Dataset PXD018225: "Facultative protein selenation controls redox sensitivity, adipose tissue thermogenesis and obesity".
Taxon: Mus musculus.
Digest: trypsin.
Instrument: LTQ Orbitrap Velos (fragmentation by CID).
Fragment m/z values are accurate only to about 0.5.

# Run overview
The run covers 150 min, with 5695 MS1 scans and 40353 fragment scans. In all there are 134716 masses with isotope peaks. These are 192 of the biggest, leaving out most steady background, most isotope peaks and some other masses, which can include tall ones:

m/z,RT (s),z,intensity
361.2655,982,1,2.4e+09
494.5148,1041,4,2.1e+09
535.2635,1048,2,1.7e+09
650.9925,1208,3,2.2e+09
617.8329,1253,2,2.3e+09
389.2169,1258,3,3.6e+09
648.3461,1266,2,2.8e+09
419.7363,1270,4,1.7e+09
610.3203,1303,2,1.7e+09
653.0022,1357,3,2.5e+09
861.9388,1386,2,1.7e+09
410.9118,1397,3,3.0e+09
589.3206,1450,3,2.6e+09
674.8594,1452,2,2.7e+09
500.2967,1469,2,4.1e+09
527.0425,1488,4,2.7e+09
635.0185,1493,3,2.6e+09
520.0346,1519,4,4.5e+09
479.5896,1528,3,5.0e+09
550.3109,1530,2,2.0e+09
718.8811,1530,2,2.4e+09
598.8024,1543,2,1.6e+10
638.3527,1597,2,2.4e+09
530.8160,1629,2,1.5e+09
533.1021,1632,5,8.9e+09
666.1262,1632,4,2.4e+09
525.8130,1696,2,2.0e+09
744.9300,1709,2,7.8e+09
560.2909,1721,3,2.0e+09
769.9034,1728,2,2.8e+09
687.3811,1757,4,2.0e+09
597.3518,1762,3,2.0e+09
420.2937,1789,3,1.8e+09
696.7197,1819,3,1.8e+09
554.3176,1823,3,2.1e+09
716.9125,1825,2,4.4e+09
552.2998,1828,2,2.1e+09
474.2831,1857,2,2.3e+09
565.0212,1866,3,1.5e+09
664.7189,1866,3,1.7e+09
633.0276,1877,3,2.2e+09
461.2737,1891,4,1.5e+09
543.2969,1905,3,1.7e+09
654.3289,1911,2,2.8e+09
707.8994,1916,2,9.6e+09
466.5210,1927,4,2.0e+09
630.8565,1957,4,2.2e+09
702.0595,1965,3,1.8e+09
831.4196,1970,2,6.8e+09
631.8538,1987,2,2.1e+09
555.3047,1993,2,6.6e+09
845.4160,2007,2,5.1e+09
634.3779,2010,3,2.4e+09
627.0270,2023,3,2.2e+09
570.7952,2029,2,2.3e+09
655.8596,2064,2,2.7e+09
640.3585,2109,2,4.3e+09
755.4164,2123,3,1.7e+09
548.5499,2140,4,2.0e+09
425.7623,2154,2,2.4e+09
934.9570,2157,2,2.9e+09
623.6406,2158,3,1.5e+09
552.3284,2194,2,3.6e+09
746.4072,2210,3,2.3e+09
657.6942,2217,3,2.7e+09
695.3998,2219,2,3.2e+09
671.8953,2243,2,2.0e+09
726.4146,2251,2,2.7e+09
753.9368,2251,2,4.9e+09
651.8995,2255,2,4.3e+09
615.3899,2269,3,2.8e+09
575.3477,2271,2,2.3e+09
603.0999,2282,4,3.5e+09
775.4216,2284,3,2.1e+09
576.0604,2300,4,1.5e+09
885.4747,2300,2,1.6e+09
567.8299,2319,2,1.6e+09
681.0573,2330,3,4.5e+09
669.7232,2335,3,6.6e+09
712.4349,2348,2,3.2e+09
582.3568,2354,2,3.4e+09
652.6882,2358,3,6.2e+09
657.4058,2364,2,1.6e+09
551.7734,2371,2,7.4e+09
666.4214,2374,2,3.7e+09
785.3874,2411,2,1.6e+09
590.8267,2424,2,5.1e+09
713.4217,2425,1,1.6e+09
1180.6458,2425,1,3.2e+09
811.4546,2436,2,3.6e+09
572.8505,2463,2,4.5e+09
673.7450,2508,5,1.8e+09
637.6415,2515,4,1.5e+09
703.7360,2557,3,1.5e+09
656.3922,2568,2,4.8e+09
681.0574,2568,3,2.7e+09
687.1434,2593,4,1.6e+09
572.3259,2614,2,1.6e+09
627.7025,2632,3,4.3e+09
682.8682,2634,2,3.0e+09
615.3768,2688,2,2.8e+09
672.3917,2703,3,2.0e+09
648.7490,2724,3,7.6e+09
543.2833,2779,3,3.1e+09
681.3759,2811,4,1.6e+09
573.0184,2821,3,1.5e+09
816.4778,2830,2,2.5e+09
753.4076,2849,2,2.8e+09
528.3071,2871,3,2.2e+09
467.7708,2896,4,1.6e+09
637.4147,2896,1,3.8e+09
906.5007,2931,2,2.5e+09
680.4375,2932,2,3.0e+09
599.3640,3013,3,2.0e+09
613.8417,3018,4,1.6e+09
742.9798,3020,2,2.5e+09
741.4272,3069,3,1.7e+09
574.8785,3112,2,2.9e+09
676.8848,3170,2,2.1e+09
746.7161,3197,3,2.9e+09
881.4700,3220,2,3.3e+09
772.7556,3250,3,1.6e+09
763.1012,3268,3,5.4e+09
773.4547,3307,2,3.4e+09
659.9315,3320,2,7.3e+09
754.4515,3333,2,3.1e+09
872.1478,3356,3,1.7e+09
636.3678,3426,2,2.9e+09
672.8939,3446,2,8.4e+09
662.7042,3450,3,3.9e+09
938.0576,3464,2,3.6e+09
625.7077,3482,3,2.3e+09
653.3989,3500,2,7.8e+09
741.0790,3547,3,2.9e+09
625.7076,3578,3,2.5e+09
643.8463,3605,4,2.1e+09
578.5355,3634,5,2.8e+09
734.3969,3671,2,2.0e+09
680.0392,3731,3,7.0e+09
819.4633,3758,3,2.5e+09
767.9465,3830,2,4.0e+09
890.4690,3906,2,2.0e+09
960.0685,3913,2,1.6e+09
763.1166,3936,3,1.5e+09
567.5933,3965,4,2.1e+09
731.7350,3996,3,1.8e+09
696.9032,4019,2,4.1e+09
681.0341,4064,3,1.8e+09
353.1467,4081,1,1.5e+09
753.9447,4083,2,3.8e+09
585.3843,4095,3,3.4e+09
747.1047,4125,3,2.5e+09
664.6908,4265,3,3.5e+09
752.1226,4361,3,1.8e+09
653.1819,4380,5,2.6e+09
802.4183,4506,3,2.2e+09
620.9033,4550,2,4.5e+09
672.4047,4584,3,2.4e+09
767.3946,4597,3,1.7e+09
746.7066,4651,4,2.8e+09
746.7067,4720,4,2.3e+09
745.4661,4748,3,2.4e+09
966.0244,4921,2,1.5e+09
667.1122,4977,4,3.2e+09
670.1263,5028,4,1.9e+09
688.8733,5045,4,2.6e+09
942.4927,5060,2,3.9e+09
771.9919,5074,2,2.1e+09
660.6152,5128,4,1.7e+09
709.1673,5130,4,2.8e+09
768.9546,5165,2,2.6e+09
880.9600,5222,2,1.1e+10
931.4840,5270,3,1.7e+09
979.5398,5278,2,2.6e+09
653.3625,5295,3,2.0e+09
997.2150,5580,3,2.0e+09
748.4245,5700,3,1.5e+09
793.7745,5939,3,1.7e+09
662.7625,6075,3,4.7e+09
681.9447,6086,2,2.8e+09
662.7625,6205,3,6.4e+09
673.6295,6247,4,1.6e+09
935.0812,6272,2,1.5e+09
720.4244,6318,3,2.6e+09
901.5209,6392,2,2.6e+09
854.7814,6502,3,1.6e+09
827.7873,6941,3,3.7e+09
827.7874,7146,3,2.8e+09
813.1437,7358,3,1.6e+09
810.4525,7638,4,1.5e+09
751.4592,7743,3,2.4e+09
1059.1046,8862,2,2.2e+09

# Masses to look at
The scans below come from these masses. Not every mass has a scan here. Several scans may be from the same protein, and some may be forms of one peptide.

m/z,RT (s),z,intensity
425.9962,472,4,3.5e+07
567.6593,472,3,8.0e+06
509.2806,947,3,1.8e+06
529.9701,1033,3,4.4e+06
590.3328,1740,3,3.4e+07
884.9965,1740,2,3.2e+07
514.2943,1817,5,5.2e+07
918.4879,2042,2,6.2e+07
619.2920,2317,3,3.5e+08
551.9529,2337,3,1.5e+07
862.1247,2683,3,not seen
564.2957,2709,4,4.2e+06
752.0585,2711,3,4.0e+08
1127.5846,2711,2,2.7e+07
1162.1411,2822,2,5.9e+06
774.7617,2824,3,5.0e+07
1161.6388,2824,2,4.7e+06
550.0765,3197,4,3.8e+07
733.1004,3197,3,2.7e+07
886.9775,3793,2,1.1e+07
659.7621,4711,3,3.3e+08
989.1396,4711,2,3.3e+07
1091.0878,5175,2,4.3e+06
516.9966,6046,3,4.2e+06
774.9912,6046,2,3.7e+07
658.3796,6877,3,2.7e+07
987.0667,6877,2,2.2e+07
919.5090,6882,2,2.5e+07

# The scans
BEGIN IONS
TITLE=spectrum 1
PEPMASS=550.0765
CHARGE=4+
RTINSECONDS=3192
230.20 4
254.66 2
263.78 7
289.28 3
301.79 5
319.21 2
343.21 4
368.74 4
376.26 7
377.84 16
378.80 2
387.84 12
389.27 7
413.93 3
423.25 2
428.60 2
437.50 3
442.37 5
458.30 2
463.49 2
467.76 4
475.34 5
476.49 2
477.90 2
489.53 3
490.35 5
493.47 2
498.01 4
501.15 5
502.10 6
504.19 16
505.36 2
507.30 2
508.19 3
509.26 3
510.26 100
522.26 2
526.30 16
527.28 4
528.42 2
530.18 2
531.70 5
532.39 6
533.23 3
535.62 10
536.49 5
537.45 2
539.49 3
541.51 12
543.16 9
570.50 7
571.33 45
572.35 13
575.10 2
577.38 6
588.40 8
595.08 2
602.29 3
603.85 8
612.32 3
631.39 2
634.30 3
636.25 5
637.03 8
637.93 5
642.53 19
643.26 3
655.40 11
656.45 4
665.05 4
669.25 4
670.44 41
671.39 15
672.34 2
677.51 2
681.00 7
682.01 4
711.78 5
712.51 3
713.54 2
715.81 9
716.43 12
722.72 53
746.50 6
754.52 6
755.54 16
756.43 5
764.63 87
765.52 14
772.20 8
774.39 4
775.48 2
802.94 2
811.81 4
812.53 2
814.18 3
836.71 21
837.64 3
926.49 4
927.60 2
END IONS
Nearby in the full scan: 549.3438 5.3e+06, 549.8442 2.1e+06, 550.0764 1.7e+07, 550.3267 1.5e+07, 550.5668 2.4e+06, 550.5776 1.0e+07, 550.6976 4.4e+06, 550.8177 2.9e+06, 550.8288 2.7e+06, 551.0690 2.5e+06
Leading candidate: [TMT6plex]-IVEVPFK[TMT6plex]GDVEHTIR
Posterior probability: 0.99
Source protein: GMP reductase 2 (Gmpr2, Q99L27)
Annotated peaks: {"b1": 343.21, "y6 2+": 377.84, "y3": 389.27, "b2": 442.37, "y11 3+": 510.26, "y4": 526.30, "y4 13C": 527.28, "b3": 571.33, "b3 13C": 572.35, "b12 3+": 603.85, "y9 2+": 642.53, "y5": 655.40, "y5 13C": 656.45, "b4": 670.44, "b4 13C": 671.39, "y10 2+": 715.81, "b9 2+": 722.72, "y11-H2O 2+": 755.54, "y11 2+": 764.63, "b10 2+": 772.20, "b11 2+": 836.71, "y8": 926.49, "y8 13C": 927.60}

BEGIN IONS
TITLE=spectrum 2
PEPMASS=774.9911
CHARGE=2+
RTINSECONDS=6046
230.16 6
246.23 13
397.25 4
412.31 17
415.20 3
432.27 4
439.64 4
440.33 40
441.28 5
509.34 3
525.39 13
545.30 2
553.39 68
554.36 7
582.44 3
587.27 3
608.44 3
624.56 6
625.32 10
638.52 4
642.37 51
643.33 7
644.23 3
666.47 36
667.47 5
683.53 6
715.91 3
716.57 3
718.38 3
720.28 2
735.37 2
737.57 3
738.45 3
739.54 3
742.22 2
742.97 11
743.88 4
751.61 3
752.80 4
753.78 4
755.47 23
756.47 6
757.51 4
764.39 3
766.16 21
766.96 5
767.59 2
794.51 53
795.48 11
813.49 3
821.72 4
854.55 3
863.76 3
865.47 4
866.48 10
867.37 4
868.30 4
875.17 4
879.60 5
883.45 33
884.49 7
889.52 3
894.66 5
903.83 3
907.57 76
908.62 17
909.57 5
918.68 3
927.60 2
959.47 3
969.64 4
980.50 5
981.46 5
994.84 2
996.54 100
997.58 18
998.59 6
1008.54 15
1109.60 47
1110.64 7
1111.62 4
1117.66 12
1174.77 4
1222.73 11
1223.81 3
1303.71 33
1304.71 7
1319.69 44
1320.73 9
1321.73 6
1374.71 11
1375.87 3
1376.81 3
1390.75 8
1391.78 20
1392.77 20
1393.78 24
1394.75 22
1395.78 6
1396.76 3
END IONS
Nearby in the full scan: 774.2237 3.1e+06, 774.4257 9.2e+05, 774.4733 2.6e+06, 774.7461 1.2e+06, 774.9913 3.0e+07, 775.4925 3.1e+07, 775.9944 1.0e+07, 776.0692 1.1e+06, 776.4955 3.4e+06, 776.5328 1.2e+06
Leading candidate: [TMT6plex]-PLILQLPIGEAR
Posterior probability: 0.99
Source protein: Ribosome-releasing factor 2, mitochondrial (Gfm2, Q8R2Q4)
Annotated peaks: {"y2": 246.23, "a2": 412.31, "y4-NH3": 415.20, "y4": 432.27, "b2": 440.33, "b2 13C": 441.28, "a3": 525.39, "y5": 545.30, "b3": 553.39, "b3 13C": 554.36, "y6-NH3": 625.32, "a4": 638.52, "y6": 642.37, "y6 13C": 643.33, "b4": 666.47, "b4 13C": 667.47, "y7-NH3": 738.45, "y7": 755.47, "y7 13C": 756.47, "precursor-H2O 2+": 766.16, "b5": 794.51, "b5 13C": 795.48, "y8-H2O": 865.47, "y8-NH3": 866.48, "y8-NH3 13C": 867.37, "a6": 879.60, "y8": 883.45, "y8 13C": 884.49, "b6-H2O": 889.52, "b6": 907.57, "b6 13C": 908.62, "y9": 996.54, "y9 13C": 997.58, "y10": 1109.60, "y10 13C": 1110.64, "b8": 1117.66, "b9": 1174.77, "y11": 1222.73, "y11 13C": 1223.81, "b10": 1303.71, "b10 13C": 1304.71, "b11": 1374.71, "b11 13C": 1375.87}

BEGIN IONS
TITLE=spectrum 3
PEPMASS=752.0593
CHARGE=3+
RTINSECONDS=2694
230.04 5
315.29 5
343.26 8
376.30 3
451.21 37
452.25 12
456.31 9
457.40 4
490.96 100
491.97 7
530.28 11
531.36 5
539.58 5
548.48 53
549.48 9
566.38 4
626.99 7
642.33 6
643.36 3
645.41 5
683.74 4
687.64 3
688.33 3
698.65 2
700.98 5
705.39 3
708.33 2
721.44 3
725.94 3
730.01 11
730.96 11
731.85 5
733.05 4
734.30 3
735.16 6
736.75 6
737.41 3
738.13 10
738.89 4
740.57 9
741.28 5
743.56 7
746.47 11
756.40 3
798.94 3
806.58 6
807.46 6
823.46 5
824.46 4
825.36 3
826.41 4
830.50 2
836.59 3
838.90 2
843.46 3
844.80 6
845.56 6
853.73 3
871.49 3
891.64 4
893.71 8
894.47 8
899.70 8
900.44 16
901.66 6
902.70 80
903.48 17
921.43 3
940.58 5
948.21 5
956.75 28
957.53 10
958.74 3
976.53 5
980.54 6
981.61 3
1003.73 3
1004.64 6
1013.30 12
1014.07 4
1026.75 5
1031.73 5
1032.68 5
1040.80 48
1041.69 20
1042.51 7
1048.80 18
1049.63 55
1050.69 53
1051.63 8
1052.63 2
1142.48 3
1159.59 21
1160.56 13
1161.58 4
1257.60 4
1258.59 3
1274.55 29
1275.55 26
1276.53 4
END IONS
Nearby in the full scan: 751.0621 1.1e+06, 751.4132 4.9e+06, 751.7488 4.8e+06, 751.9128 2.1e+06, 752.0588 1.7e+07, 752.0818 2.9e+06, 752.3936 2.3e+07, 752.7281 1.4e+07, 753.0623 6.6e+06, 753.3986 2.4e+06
Leading candidate: [TMT6plex]-LLWNSNSDDGK[TMT6plex]DFER
Posterior probability: 0.99
Source protein: Ribosome-releasing factor 2, mitochondrial (Gfm2, Q8R2Q4)
Annotated peaks: {"a1": 315.29, "b1": 343.26, "y3": 451.21, "y3 13C": 452.25, "b2": 456.31, "b2 13C": 457.40, "y6 2+": 490.96, "y7 2+": 548.48, "b3": 642.33, "b3 13C": 643.36, "b4": 756.40, "b5-NH3": 826.41, "b5": 843.46, "b12 2+": 902.70, "y14 2+": 956.75, "y6": 980.54, "y6 13C": 981.61, "b14 2+": 1040.80, "b8": 1159.59, "b8 13C": 1160.56, "b9": 1274.55, "b9 13C": 1275.55}

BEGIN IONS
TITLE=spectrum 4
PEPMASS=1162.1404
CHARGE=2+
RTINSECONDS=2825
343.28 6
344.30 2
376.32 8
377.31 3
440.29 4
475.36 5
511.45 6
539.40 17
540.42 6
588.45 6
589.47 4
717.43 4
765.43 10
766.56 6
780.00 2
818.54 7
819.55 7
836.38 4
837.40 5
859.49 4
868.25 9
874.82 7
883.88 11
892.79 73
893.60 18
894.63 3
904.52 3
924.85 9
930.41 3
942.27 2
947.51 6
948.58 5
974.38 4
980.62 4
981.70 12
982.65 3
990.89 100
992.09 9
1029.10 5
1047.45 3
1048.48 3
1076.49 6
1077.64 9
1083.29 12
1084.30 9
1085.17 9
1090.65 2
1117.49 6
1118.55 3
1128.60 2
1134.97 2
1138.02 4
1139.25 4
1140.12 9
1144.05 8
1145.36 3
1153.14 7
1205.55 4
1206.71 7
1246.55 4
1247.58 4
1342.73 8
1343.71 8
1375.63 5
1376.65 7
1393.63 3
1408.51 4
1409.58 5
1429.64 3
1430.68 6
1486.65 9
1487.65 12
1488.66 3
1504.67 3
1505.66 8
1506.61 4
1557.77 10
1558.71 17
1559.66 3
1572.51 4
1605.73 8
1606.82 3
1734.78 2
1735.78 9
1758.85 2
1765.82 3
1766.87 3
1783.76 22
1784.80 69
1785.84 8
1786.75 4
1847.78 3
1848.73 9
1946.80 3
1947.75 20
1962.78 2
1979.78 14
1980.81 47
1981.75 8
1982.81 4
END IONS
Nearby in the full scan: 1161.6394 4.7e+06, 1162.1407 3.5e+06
Leading candidate: [TMT6plex]-LPVPEAGSHEEETELVK[TMT6plex] as its M+1 isotope
Posterior probability: 0.99
Source protein: Torsin-1A-interacting protein 2 (Tor1aip2, Q8BYU6)
Annotated peaks: {"b1": 343.28, "y1": 376.32, "b2": 440.29, "y2": 475.36, "a3": 511.45, "b3": 539.40, "b3 13C": 540.42, "y3": 588.45, "y4": 717.43, "b5": 765.43, "b5 13C": 766.56, "b6": 836.38, "b14 2+": 868.25, "y14 2+": 892.79, "y6-NH3": 930.41, "y6": 947.51, "b8": 980.62, "y16-H2O 2+": 981.70, "y16 2+": 990.89, "y7": 1076.49, "b9": 1117.49, "b9 13C": 1118.55, "y8": 1205.55, "b10": 1246.55, "b10 13C": 1247.58, "y9": 1342.73, "y9 13C": 1343.71, "b11": 1375.63, "y10": 1429.64, "y11": 1486.65, "b12": 1504.67, "y12": 1557.77, "b13": 1605.73, "b13 13C": 1606.82, "b14": 1734.78, "y14-H2O": 1765.82, "y14-NH3": 1766.87, "y14": 1783.76, "b15": 1847.78, "y16": 1979.78}

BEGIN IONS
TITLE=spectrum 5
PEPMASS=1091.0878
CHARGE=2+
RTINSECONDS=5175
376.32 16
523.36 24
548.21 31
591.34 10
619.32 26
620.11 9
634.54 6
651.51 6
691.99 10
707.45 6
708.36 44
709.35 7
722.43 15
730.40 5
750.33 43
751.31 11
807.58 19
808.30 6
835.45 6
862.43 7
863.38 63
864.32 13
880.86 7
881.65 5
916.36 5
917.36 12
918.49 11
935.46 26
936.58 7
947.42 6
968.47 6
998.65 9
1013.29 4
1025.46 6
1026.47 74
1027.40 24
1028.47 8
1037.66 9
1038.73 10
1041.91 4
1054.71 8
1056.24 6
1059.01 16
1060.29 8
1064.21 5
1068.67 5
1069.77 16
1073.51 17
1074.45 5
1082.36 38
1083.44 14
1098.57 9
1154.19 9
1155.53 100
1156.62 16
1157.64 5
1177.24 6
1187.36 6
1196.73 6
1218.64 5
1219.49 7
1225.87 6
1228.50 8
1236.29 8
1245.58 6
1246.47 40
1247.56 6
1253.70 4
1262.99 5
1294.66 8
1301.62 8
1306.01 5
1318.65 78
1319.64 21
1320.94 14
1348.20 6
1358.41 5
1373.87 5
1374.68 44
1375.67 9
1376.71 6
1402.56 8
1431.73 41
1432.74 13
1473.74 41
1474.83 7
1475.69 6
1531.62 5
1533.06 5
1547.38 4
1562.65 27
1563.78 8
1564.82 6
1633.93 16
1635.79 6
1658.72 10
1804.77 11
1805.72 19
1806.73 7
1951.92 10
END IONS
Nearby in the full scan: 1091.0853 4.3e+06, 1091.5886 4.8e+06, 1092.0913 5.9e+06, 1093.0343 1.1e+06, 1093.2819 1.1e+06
Leading candidate: [TMT6plex]-FGNAMLYGYQVGQFK[TMT6plex]
Posterior probability: 0.99
Source protein: Serine beta-lactamase-like protein LACTB, mitochondrial (Lactb, Q9EP89)
Annotated peaks: {"y1": 376.32, "y2": 523.36, "b3": 548.21, "a4": 591.34, "b4": 619.32, "y4": 708.36, "y4 13C": 709.35, "a5": 722.43, "b5": 750.33, "b5 13C": 751.31, "y5": 807.58, "a6": 835.45, "b6": 863.38, "b6 13C": 864.32, "y6": 935.46, "y6 13C": 936.58, "b7": 1026.47, "b7 13C": 1027.40, "precursor-H2O 2+": 1082.36, "y7": 1098.57, "y8": 1155.53, "y8 13C": 1156.62, "a9": 1218.64, "b9-H2O": 1228.50, "b9": 1246.47, "b9 13C": 1247.56, "y9-NH3": 1301.62, "y9": 1318.65, "y9 13C": 1319.64, "b10": 1374.68, "b10 13C": 1375.67, "y10": 1431.73, "y10 13C": 1432.74, "b11": 1473.74, "b11 13C": 1474.83, "y11": 1562.65, "y11 13C": 1563.78, "y12": 1633.93, "b13": 1658.72, "y14": 1804.77, "b14": 1805.72, "b14 13C": 1806.73}

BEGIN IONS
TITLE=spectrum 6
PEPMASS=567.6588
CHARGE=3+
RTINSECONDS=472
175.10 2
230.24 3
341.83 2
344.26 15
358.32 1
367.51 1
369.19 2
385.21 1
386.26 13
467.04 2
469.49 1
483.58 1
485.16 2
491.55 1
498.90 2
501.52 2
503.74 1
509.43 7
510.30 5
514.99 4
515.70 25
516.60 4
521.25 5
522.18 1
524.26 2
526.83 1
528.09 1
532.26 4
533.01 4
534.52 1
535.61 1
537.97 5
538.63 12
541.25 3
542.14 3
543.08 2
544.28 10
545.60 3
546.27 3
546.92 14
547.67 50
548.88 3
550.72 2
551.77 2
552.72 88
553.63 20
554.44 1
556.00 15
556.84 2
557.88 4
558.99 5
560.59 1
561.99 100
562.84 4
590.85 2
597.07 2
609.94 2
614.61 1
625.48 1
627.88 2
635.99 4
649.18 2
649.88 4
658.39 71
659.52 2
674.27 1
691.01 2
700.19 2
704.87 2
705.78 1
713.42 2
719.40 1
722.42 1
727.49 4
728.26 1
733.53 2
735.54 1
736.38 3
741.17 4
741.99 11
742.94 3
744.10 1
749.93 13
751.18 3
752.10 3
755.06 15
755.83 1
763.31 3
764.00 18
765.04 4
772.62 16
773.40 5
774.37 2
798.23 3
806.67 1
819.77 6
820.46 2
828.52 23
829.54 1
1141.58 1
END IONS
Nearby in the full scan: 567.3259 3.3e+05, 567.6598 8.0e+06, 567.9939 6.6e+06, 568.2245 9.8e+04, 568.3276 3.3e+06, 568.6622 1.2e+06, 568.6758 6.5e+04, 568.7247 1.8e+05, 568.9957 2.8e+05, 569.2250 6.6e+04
Leading candidate: [TMT6plex]-RRQVLMEQQQR
Posterior probability: 0.98
Source protein: Intersectin-2 (Itsn2, Q9Z0R6)
Annotated peaks: {"b1": 386.26, "y4-H2O": 541.25, "precursor-H2O 3+": 561.99, "b8 2+": 635.99, "y10 2+": 658.39, "b10-H2O 2+": 755.06, "b10 2+": 764.00}

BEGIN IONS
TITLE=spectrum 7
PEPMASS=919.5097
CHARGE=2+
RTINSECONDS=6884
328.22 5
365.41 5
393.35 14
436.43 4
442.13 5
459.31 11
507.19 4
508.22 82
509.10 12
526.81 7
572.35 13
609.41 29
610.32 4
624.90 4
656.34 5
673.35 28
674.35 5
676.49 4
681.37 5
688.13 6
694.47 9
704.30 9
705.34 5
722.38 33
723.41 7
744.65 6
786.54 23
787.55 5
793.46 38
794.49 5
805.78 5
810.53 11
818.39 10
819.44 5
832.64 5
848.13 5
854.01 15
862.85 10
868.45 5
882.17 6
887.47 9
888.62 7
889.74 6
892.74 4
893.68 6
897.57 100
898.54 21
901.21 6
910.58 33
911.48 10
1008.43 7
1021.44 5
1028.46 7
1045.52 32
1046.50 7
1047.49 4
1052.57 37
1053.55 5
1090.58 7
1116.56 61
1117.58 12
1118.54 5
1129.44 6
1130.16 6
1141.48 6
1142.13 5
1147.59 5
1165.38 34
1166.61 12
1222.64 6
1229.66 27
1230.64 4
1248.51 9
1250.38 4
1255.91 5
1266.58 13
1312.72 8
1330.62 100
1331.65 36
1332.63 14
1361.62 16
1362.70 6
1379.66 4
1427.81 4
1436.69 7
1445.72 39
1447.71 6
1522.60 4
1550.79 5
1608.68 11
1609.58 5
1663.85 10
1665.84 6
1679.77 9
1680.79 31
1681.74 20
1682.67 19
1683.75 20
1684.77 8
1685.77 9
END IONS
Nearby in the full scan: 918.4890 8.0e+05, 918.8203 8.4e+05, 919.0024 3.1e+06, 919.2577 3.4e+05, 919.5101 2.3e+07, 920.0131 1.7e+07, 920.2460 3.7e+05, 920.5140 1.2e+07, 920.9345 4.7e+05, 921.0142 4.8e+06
Leading candidate: [TMT6plex]-YDTLAQMLTLGNIR
Posterior probability: 0.99
Source protein: tRNA (adenine(58)-N(1))-methyltransferase non-catalytic subunit TRM6 (Trmt6, Q8CE96)
Annotated peaks: {"y4-NH3": 442.13, "y4": 459.31, "b2": 508.22, "b2 13C": 509.10, "y5": 572.35, "b3": 609.41, "b3 13C": 610.32, "y6-NH3": 656.34, "y6": 673.35, "y6 13C": 674.35, "a4": 694.47, "b4-H2O": 704.30, "b4": 722.38, "y7": 786.54, "y7 13C": 787.55, "b5": 793.46, "b5 13C": 794.49, "precursor-H2O 2+": 910.58, "y9-NH3": 1028.46, "y9": 1045.52, "y9 13C": 1046.50, "b7": 1052.57, "b7 13C": 1053.55, "y10": 1116.56, "y10 13C": 1117.58, "b8-H2O": 1147.59, "y11": 1229.66, "y11 13C": 1230.64, "b9": 1266.58, "y12-H2O": 1312.72, "y12": 1330.62, "y12 13C": 1331.65, "b10-H2O": 1361.62, "b10": 1379.66, "y13-H2O": 1427.81, "b11": 1436.69, "y13": 1445.72, "b12": 1550.79, "b13": 1663.85}

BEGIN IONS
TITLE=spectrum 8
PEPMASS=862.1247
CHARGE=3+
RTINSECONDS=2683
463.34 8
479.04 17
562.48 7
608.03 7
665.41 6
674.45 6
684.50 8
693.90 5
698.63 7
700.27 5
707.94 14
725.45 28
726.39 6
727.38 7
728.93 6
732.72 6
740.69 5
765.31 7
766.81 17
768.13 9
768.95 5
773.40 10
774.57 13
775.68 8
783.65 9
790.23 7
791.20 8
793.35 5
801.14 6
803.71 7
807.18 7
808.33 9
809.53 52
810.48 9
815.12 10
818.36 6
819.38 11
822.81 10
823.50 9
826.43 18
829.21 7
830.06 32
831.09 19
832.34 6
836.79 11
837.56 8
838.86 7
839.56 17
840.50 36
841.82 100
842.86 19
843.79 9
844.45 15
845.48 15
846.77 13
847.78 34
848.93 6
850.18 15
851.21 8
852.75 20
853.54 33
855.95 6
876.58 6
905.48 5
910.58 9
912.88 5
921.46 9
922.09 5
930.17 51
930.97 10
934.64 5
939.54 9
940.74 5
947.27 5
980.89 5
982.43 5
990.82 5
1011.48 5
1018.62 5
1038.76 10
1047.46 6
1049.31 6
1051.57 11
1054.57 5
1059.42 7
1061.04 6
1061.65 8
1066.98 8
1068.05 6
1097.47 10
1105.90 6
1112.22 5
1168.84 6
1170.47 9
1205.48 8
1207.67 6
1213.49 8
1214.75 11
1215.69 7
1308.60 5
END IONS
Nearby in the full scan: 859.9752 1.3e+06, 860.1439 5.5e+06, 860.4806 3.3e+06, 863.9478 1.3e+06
Leading candidate: [TMT6plex]-RLRGEDEEAEMVVDYVSK[TMT6plex] as its M+1 isotope
Posterior probability: 0.99
Source protein: Mitochondrial 10-formyltetrahydrofolate dehydrogenase (Aldh1l2, Q8K009)
Annotated peaks: {"y2": 463.34, "b6 2+": 479.04, "y3": 562.48, "a4": 684.50, "b10 2+ or b16 3+": 707.94, "y4": 725.45, "y4 13C": 726.39, "b11 2+": 773.40, "y5": 840.50, "b5": 841.82, "b5 13C": 842.86, "b14 2+": 930.17, "y6": 939.54, "y6 13C": 940.74, "y7": 1038.76, "b8": 1214.75, "b8 13C": 1215.69}

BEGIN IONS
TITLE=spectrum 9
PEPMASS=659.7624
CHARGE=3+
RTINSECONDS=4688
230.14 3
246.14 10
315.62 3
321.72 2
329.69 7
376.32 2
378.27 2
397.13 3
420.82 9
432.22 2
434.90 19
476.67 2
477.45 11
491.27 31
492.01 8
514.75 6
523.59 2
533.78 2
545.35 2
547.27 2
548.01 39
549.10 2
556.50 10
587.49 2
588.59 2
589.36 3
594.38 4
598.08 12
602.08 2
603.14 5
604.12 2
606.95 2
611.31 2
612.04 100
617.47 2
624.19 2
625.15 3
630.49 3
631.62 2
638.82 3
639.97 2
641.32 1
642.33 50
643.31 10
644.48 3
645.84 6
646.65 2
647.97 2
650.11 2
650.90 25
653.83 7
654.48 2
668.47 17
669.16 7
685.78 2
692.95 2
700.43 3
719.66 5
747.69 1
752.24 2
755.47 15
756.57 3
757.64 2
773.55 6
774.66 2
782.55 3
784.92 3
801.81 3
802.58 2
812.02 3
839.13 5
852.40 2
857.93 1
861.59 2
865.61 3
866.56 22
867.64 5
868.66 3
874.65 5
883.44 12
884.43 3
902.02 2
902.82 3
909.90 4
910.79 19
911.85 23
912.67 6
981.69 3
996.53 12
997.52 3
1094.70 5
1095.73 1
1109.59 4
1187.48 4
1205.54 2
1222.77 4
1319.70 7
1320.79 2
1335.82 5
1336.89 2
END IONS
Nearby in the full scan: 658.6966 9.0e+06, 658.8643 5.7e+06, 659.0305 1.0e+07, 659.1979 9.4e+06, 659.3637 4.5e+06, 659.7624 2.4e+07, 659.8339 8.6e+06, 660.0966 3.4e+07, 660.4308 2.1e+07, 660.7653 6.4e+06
Relative to scan 2, this peptide measures about 428.30 Da heavier. Recurring here: scan 2's y2, y4, y6, y8, y9 and y10. Shifted by that mass: scan 2's b3 to 981.69 (b5 here), b4 to 1094.70 (b6 here), b6 to 1335.82 (b8 here).
Leading candidate: [TMT6plex]-AK[TMT6plex]PLILQLPIGEAR
Posterior probability: 0.99
Source protein: Ribosome-releasing factor 2, mitochondrial (Gfm2, Q8R2Q4)
Annotated peaks: {"y2": 246.14, "b2 2+": 329.69, "y4": 432.22, "b4 2+": 434.90, "b5 2+": 491.27, "b6 2+": 548.01, "b7 2+ or y11 2+": 612.04, "a2": 630.49, "y6": 642.33, "y6 13C": 643.31, "b8 2+": 668.47, "b3 or y7": 755.47, "b10 2+": 773.55, "y13 2+": 839.13, "b12 2+": 866.56, "y8": 883.44, "y8 13C": 884.43, "b13 2+": 902.02, "b5": 981.69, "y9": 996.53, "y9 13C": 997.52, "b6": 1094.70, "b6 13C": 1095.73, "y10": 1109.59, "y12": 1319.70, "y12 13C": 1320.79, "b8": 1335.82, "b8 13C": 1336.89}

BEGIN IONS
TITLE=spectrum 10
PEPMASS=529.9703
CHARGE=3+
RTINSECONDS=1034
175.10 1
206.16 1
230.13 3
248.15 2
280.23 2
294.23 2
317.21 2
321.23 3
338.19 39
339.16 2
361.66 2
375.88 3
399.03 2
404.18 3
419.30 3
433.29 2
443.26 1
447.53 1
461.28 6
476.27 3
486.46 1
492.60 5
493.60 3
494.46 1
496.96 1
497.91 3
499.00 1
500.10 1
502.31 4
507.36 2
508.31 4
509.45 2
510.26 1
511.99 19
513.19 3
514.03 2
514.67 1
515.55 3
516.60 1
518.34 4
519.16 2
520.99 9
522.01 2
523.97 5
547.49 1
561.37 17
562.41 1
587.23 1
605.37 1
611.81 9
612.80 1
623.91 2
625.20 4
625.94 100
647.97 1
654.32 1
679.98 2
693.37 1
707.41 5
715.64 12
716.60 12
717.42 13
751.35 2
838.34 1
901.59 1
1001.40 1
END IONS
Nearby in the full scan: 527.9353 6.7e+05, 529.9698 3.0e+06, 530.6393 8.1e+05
Leading candidate: [TMT6plex]-K[TMT6plex]YSGGVAEYR
Posterior probability: 0.99
Source protein: GMP reductase 2 (Gmpr2, Q99L27)
Annotated peaks: {"y2-NH3": 321.23, "y2": 338.19, "b2 2+": 375.88, "b3 2+": 419.30, "b5 2+": 476.27, "b7 2+": 561.37, "b8 2+": 625.94, "b9 2+": 707.41}

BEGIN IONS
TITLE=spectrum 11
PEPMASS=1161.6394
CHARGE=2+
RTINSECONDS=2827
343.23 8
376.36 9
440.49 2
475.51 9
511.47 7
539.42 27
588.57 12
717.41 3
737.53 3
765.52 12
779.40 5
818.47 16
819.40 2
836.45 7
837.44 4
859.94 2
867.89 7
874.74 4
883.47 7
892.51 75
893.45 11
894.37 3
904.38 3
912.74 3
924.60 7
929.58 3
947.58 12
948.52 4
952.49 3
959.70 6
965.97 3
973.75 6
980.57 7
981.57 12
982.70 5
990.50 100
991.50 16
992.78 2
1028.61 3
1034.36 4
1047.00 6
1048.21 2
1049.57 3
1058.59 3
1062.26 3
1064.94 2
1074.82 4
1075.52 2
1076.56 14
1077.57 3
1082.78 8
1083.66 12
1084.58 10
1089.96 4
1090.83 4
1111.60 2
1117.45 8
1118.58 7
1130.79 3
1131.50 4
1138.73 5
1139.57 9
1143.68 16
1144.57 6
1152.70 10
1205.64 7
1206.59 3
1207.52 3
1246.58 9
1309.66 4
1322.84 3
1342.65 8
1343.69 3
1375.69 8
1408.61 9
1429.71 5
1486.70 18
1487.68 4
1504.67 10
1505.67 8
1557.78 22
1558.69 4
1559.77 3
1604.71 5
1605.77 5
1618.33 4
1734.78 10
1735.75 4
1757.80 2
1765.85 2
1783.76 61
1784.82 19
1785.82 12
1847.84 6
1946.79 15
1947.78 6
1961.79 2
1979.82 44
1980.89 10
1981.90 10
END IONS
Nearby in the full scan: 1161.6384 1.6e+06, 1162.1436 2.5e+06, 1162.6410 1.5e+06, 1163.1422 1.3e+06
Leading candidate: [TMT6plex]-LPVPEAGSHEEETELVK[TMT6plex]
Posterior probability: 0.99
Source protein: Torsin-1A-interacting protein 2 (Tor1aip2, Q8BYU6)
Annotated peaks: {"b1": 343.23, "y1": 376.36, "y2": 475.51, "a3": 511.47, "b3": 539.42, "y3": 588.57, "y4": 717.41, "a5": 737.53, "b5": 765.52, "y12 2+": 779.40, "y5 or b6-H2O": 818.47, "b6": 836.45, "b6 13C": 837.44, "y14 2+": 892.51, "y6-H2O": 929.58, "y6": 947.58, "y6 13C": 948.52, "a8": 952.49, "b8": 980.57, "y16-H2O 2+": 981.57, "y16 2+": 990.50, "y7-H2O": 1058.59, "y7": 1076.56, "y7 13C": 1077.57, "b9": 1117.45, "b9 13C": 1118.58, "precursor-H2O 2+": 1152.70, "y8": 1205.64, "y8 13C": 1206.59, "b10": 1246.58, "y9": 1342.65, "y9 13C": 1343.69, "b11": 1375.69, "y10": 1429.71, "y11": 1486.70, "y11 13C": 1487.68, "b12": 1504.67, "b12 13C": 1505.67, "y12": 1557.78, "y12 13C": 1558.69, "b14": 1734.78, "b14 13C": 1735.75, "y14-H2O": 1765.85, "y14": 1783.76, "y14 13C": 1784.82, "b15": 1847.84, "b16": 1946.79, "b16 13C": 1947.78, "y16": 1979.82, "y16 13C": 1980.89}

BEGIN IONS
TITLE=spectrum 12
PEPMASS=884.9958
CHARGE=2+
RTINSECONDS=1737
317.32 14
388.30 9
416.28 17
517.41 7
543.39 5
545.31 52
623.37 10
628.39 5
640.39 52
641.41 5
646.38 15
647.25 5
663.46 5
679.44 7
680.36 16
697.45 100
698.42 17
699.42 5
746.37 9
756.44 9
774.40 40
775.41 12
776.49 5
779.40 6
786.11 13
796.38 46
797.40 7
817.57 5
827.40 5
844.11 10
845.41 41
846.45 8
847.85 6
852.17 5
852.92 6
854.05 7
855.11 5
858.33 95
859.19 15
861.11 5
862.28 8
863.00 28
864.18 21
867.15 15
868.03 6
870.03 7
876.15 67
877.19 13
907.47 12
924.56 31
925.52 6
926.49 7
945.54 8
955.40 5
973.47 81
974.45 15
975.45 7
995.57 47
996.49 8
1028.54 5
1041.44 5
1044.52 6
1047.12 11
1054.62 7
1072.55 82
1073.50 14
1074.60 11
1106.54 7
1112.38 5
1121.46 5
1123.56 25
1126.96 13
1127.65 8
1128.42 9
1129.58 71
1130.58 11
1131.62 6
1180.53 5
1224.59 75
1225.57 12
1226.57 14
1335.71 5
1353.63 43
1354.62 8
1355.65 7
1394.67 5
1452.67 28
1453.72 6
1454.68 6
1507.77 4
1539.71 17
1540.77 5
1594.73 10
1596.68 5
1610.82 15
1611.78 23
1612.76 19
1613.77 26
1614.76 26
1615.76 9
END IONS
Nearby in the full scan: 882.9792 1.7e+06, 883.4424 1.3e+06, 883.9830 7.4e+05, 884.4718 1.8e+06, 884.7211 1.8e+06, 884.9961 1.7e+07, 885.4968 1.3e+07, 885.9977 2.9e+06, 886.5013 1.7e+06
Leading candidate: [TMT6plex]-SVETQAQVGPPALSR
Posterior probability: 0.99
Source protein: Conserved oligomeric Golgi complex subunit 1 (Cog1, Q9Z160)
Annotated peaks: {"b1": 317.32, "a2": 388.30, "b2": 416.28, "a3": 517.41, "y5": 543.39, "b3": 545.31, "y6-NH3": 623.37, "b4-H2O": 628.39, "y6": 640.39, "y6 13C": 641.41, "b4": 646.38, "b4 13C": 647.25, "y7-H2O": 679.44, "y7-NH3": 680.36, "y7": 697.45, "y7 13C": 698.42, "a5": 746.37, "b5-H2O": 756.44, "b5": 774.40, "b5 13C": 775.41, "y8-NH3": 779.40, "y8": 796.38, "y8 13C": 797.40, "a6": 817.57, "b6-H2O": 827.40, "b6": 845.41, "b6 13C": 846.45, "precursor-H2O 2+": 876.15, "y9-NH3": 907.47, "y9": 924.56, "y9 13C": 925.52, "a7": 945.54, "b7-H2O": 955.40, "b7": 973.47, "b7 13C": 974.45, "y10": 995.57, "y10 13C": 996.49, "a8": 1044.52, "b8-H2O": 1054.62, "b8": 1072.55, "b8 13C": 1073.50, "y11-NH3": 1106.54, "y11": 1123.56, "b9": 1129.58, "b9 13C": 1130.58, "y12": 1224.59, "y12 13C": 1225.57, "b10": 1226.57, "y13-H2O": 1335.71, "y13": 1353.63, "y13 13C": 1354.62, "b12": 1394.67, "y14": 1452.67, "y14 13C": 1453.72, "b13": 1507.77, "b14": 1594.73}

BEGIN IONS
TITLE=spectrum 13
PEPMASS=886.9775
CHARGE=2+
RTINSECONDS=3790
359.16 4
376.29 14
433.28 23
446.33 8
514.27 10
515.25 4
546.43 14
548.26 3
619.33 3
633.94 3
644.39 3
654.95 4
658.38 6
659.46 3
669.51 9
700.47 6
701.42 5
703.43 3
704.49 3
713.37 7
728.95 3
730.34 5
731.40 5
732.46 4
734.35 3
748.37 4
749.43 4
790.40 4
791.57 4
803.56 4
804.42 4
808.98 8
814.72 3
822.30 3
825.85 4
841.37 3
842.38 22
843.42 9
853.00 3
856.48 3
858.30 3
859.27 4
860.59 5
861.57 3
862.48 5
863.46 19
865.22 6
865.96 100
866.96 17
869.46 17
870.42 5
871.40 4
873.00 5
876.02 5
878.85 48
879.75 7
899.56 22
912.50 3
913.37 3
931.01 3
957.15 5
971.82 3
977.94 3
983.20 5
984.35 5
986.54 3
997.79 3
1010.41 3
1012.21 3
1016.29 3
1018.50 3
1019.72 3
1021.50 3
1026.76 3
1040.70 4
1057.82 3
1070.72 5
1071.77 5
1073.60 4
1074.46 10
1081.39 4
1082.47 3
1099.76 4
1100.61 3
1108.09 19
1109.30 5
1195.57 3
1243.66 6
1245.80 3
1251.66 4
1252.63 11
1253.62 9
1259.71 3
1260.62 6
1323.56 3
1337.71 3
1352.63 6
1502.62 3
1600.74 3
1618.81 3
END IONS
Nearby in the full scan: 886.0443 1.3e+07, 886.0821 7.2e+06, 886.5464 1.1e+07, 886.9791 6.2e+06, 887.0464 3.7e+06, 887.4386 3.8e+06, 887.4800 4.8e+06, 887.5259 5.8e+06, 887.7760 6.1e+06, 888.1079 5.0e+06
Leading candidate: [Acetyl]-MGAK[TMT6plex]QSGPAANGRTR
Posterior probability: 0.65
Source protein: E3 ubiquitin-protein ligase ZNRF2 (Znrf2, Q71FD5), if the peptide is right
Annotated peaks: {"y8": 842.38, "y8 13C": 843.42, "b6-H2O": 856.48, "precursor-NH3 2+": 878.85, "y9": 899.56, "y10": 986.54}

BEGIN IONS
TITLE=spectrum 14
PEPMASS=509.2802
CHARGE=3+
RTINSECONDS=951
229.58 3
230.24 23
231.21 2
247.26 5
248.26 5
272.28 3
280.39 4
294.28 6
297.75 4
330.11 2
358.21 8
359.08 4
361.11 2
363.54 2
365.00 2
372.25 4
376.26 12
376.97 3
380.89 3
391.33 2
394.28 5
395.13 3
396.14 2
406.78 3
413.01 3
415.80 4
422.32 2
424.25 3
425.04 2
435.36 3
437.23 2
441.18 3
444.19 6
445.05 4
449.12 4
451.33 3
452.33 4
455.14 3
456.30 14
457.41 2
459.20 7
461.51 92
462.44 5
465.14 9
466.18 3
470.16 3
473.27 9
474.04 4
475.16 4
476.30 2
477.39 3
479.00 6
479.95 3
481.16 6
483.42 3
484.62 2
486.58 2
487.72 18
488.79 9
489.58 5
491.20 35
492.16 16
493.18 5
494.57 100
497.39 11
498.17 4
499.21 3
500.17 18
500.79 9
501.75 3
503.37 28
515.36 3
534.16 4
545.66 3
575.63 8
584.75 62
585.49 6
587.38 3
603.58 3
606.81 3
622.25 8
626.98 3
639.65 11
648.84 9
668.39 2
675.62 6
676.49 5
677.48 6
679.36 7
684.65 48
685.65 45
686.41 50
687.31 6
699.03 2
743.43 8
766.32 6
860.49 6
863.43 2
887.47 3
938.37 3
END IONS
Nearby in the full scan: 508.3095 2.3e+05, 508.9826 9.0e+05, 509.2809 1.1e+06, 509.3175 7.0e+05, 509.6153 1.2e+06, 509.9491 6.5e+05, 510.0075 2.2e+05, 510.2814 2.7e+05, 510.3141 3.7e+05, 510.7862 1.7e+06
Leading candidate: [TMT6plex]-QTYGSC[Nethylmaleimide]RK[TMT6plex]
Posterior probability: 0.98
Source protein: Serine beta-lactamase-like protein LACTB, mitochondrial (Lactb, Q9EP89)
Annotated peaks: {"b2 2+": 230.24, "y1": 376.26, "b2": 459.20, "precursor-H2O 3+": 503.37, "y7 2+": 584.75, "b3": 622.25, "b4": 679.36, "y3-NH3": 743.43, "b5": 766.32}

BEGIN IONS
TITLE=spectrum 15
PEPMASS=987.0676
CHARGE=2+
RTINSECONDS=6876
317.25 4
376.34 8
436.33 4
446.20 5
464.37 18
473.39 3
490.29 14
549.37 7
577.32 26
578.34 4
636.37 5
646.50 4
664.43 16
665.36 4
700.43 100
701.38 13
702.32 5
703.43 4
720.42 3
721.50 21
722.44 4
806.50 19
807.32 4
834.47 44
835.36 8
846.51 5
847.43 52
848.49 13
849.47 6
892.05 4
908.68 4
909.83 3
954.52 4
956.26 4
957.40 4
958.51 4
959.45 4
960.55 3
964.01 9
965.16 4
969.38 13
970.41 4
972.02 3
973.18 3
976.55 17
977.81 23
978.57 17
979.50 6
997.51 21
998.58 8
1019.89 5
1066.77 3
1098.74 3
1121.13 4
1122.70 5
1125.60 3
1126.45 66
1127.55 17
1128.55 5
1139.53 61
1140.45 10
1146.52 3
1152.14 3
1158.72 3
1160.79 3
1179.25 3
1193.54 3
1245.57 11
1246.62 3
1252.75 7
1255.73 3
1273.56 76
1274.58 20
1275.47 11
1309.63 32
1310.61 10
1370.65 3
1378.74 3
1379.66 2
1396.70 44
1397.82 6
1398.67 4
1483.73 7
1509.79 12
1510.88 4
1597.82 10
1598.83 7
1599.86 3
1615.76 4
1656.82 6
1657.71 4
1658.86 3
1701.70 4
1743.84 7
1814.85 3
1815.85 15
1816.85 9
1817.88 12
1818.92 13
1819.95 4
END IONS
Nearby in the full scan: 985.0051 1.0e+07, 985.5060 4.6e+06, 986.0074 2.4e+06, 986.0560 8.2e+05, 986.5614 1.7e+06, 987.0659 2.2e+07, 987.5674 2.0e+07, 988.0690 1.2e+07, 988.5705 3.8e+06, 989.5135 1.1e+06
Leading candidate: [TMT6plex]-SFLSGLYEFPLNK[TMT6plex]
Posterior probability: 0.99
Source protein: tRNA (adenine(58)-N(1))-methyltransferase non-catalytic subunit TRM6 (Trmt6, Q8CE96)
Annotated peaks: {"b1": 317.25, "y1": 376.34, "a2": 436.33, "b2-H2O": 446.20, "b2": 464.37, "y2": 490.29, "a3": 549.37, "b3": 577.32, "b3 13C": 578.34, "a4": 636.37, "b4": 664.43, "b4 13C": 665.36, "y4": 700.43, "y4 13C": 701.38, "b5": 721.50, "b5 13C": 722.44, "a6": 806.50, "b6": 834.47, "b6 13C": 835.36, "y5": 847.43, "y5 13C": 848.49, "y6": 976.55, "precursor-H2O 2+": 977.81, "b7": 997.51, "b7 13C": 998.58, "b8": 1126.45, "b8 13C": 1127.55, "y7": 1139.53, "y7 13C": 1140.45, "a9": 1245.57, "y8": 1252.75, "b9-H2O": 1255.73, "b9": 1273.56, "b9 13C": 1274.58, "y9": 1309.63, "y9 13C": 1310.61, "b10": 1370.65, "y10-H2O": 1378.74, "y10": 1396.70, "y10 13C": 1397.82, "b11": 1483.73, "y11": 1509.79, "y11 13C": 1510.88, "b12": 1597.82, "b12 13C": 1598.83, "y12": 1656.82, "y12 13C": 1657.71}

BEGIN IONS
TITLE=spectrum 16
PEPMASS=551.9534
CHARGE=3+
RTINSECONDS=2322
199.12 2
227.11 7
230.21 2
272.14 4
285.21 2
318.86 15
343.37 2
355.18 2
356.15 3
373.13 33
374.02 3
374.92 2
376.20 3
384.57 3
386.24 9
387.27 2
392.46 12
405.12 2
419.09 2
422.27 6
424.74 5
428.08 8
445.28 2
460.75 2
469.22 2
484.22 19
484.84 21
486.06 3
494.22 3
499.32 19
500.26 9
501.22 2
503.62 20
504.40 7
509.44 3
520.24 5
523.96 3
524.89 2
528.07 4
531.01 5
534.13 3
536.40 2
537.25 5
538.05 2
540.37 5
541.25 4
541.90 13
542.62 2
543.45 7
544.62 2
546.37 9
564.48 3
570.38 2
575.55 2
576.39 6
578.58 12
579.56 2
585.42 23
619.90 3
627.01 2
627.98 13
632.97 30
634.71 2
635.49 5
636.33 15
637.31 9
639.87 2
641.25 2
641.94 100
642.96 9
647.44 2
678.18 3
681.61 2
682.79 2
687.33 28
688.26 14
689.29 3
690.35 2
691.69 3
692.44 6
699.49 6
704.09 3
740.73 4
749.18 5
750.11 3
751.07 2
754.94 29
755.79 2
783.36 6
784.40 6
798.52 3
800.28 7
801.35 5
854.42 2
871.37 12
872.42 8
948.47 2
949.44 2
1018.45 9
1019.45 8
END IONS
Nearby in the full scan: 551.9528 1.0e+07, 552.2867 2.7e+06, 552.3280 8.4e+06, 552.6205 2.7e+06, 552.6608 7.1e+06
Leading candidate: [TMT6plex]-C[Nethylmaleimide]GGDIAFHLNPR
Posterior probability: 0.99
Source protein: Galectin-9 (Lgals9, O08573)
Annotated peaks: {"y2": 272.14, "y5 2+": 318.86, "y3": 386.24, "y3 13C": 387.27, "y6 2+": 392.46, "y8 2+": 484.22, "y4": 499.32, "y9 2+": 541.90, "b8 2+": 578.58, "y5": 636.33, "b4": 687.33, "b4 13C": 688.26, "y7": 854.42, "b6": 871.37, "b6 13C": 872.42, "b7": 1018.45}

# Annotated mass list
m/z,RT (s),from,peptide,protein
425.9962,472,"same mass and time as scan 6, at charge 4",[TMT6plex]-RRQVLMEQQQR,Itsn2
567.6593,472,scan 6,[TMT6plex]-RRQVLMEQQQR,Itsn2
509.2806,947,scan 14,[TMT6plex]-QTYGSC[Nethylmaleimide]RK[TMT6plex],Lactb
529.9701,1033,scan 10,[TMT6plex]-K[TMT6plex]YSGGVAEYR,Gmpr2
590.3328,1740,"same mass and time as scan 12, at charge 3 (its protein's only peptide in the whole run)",[TMT6plex]-SVETQAQVGPPALSR,Cog1 (rests on one peptide)
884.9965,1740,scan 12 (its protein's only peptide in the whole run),[TMT6plex]-SVETQAQVGPPALSR,Cog1 (rests on one peptide)
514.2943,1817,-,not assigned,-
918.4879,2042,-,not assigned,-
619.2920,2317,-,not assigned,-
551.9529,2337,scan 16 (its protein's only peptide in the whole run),[TMT6plex]-C[Nethylmaleimide]GGDIAFHLNPR,Lgals9 (rests on one peptide)
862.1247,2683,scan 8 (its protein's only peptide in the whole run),[TMT6plex]-RLRGEDEEAEMVVDYVSK[TMT6plex] as its M+1 isotope,Aldh1l2 (rests on one peptide)
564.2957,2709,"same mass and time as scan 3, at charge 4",[TMT6plex]-LLWNSNSDDGK[TMT6plex]DFER,Gfm2
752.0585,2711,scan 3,[TMT6plex]-LLWNSNSDDGK[TMT6plex]DFER,Gfm2
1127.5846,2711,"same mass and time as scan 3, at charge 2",[TMT6plex]-LLWNSNSDDGK[TMT6plex]DFER,Gfm2
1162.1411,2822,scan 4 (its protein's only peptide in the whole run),[TMT6plex]-LPVPEAGSHEEETELVK[TMT6plex] as its M+1 isotope,Tor1aip2 (rests on one peptide)
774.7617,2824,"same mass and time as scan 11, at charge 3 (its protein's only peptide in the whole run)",[TMT6plex]-LPVPEAGSHEEETELVK[TMT6plex],Tor1aip2 (rests on one peptide)
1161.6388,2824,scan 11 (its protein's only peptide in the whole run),[TMT6plex]-LPVPEAGSHEEETELVK[TMT6plex],Tor1aip2 (rests on one peptide)
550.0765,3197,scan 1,[TMT6plex]-IVEVPFK[TMT6plex]GDVEHTIR,Gmpr2
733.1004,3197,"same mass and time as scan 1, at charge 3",[TMT6plex]-IVEVPFK[TMT6plex]GDVEHTIR,Gmpr2
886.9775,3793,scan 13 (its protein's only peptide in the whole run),[Acetyl]-MGAK[TMT6plex]QSGPAANGRTR (uncertain),"Znrf2, if the peptide is right (rests on one peptide)"
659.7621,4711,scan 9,[TMT6plex]-AK[TMT6plex]PLILQLPIGEAR,Gfm2
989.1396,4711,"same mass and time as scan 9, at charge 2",[TMT6plex]-AK[TMT6plex]PLILQLPIGEAR,Gfm2
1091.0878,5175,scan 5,[TMT6plex]-FGNAMLYGYQVGQFK[TMT6plex],Lactb
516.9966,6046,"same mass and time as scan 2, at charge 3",[TMT6plex]-PLILQLPIGEAR,Gfm2
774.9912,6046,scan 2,[TMT6plex]-PLILQLPIGEAR,Gfm2
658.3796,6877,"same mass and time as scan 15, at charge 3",[TMT6plex]-SFLSGLYEFPLNK[TMT6plex],Trmt6
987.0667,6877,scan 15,[TMT6plex]-SFLSGLYEFPLNK[TMT6plex],Trmt6
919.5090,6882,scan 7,[TMT6plex]-YDTLAQMLTLGNIR,Trmt6

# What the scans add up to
- Scans 1 and 10: 2 peptides of GMP reductase 2 (Gmpr2, Q99L27). These scans cover residues 277-286 and 292-306 of its 348 residues.
- Scans 2, 3 and 9: 3 peptides of Ribosome-releasing factor 2, mitochondrial (Gfm2, Q8R2Q4). These scans cover residues 217-230 and 244-258 of its 779 residues.
- Scans 5 and 14: 2 peptides of Serine beta-lactamase-like protein LACTB, mitochondrial (Lactb, Q9EP89). These scans cover residues 414-428 and 475-482 of its 551 residues.
- Scans 7 and 15: 2 peptides of tRNA (adenine(58)-N(1))-methyltransferase non-catalytic subunit TRM6 (Trmt6, Q8CE96). These scans cover residues 186-199 and 250-262 of its 497 residues.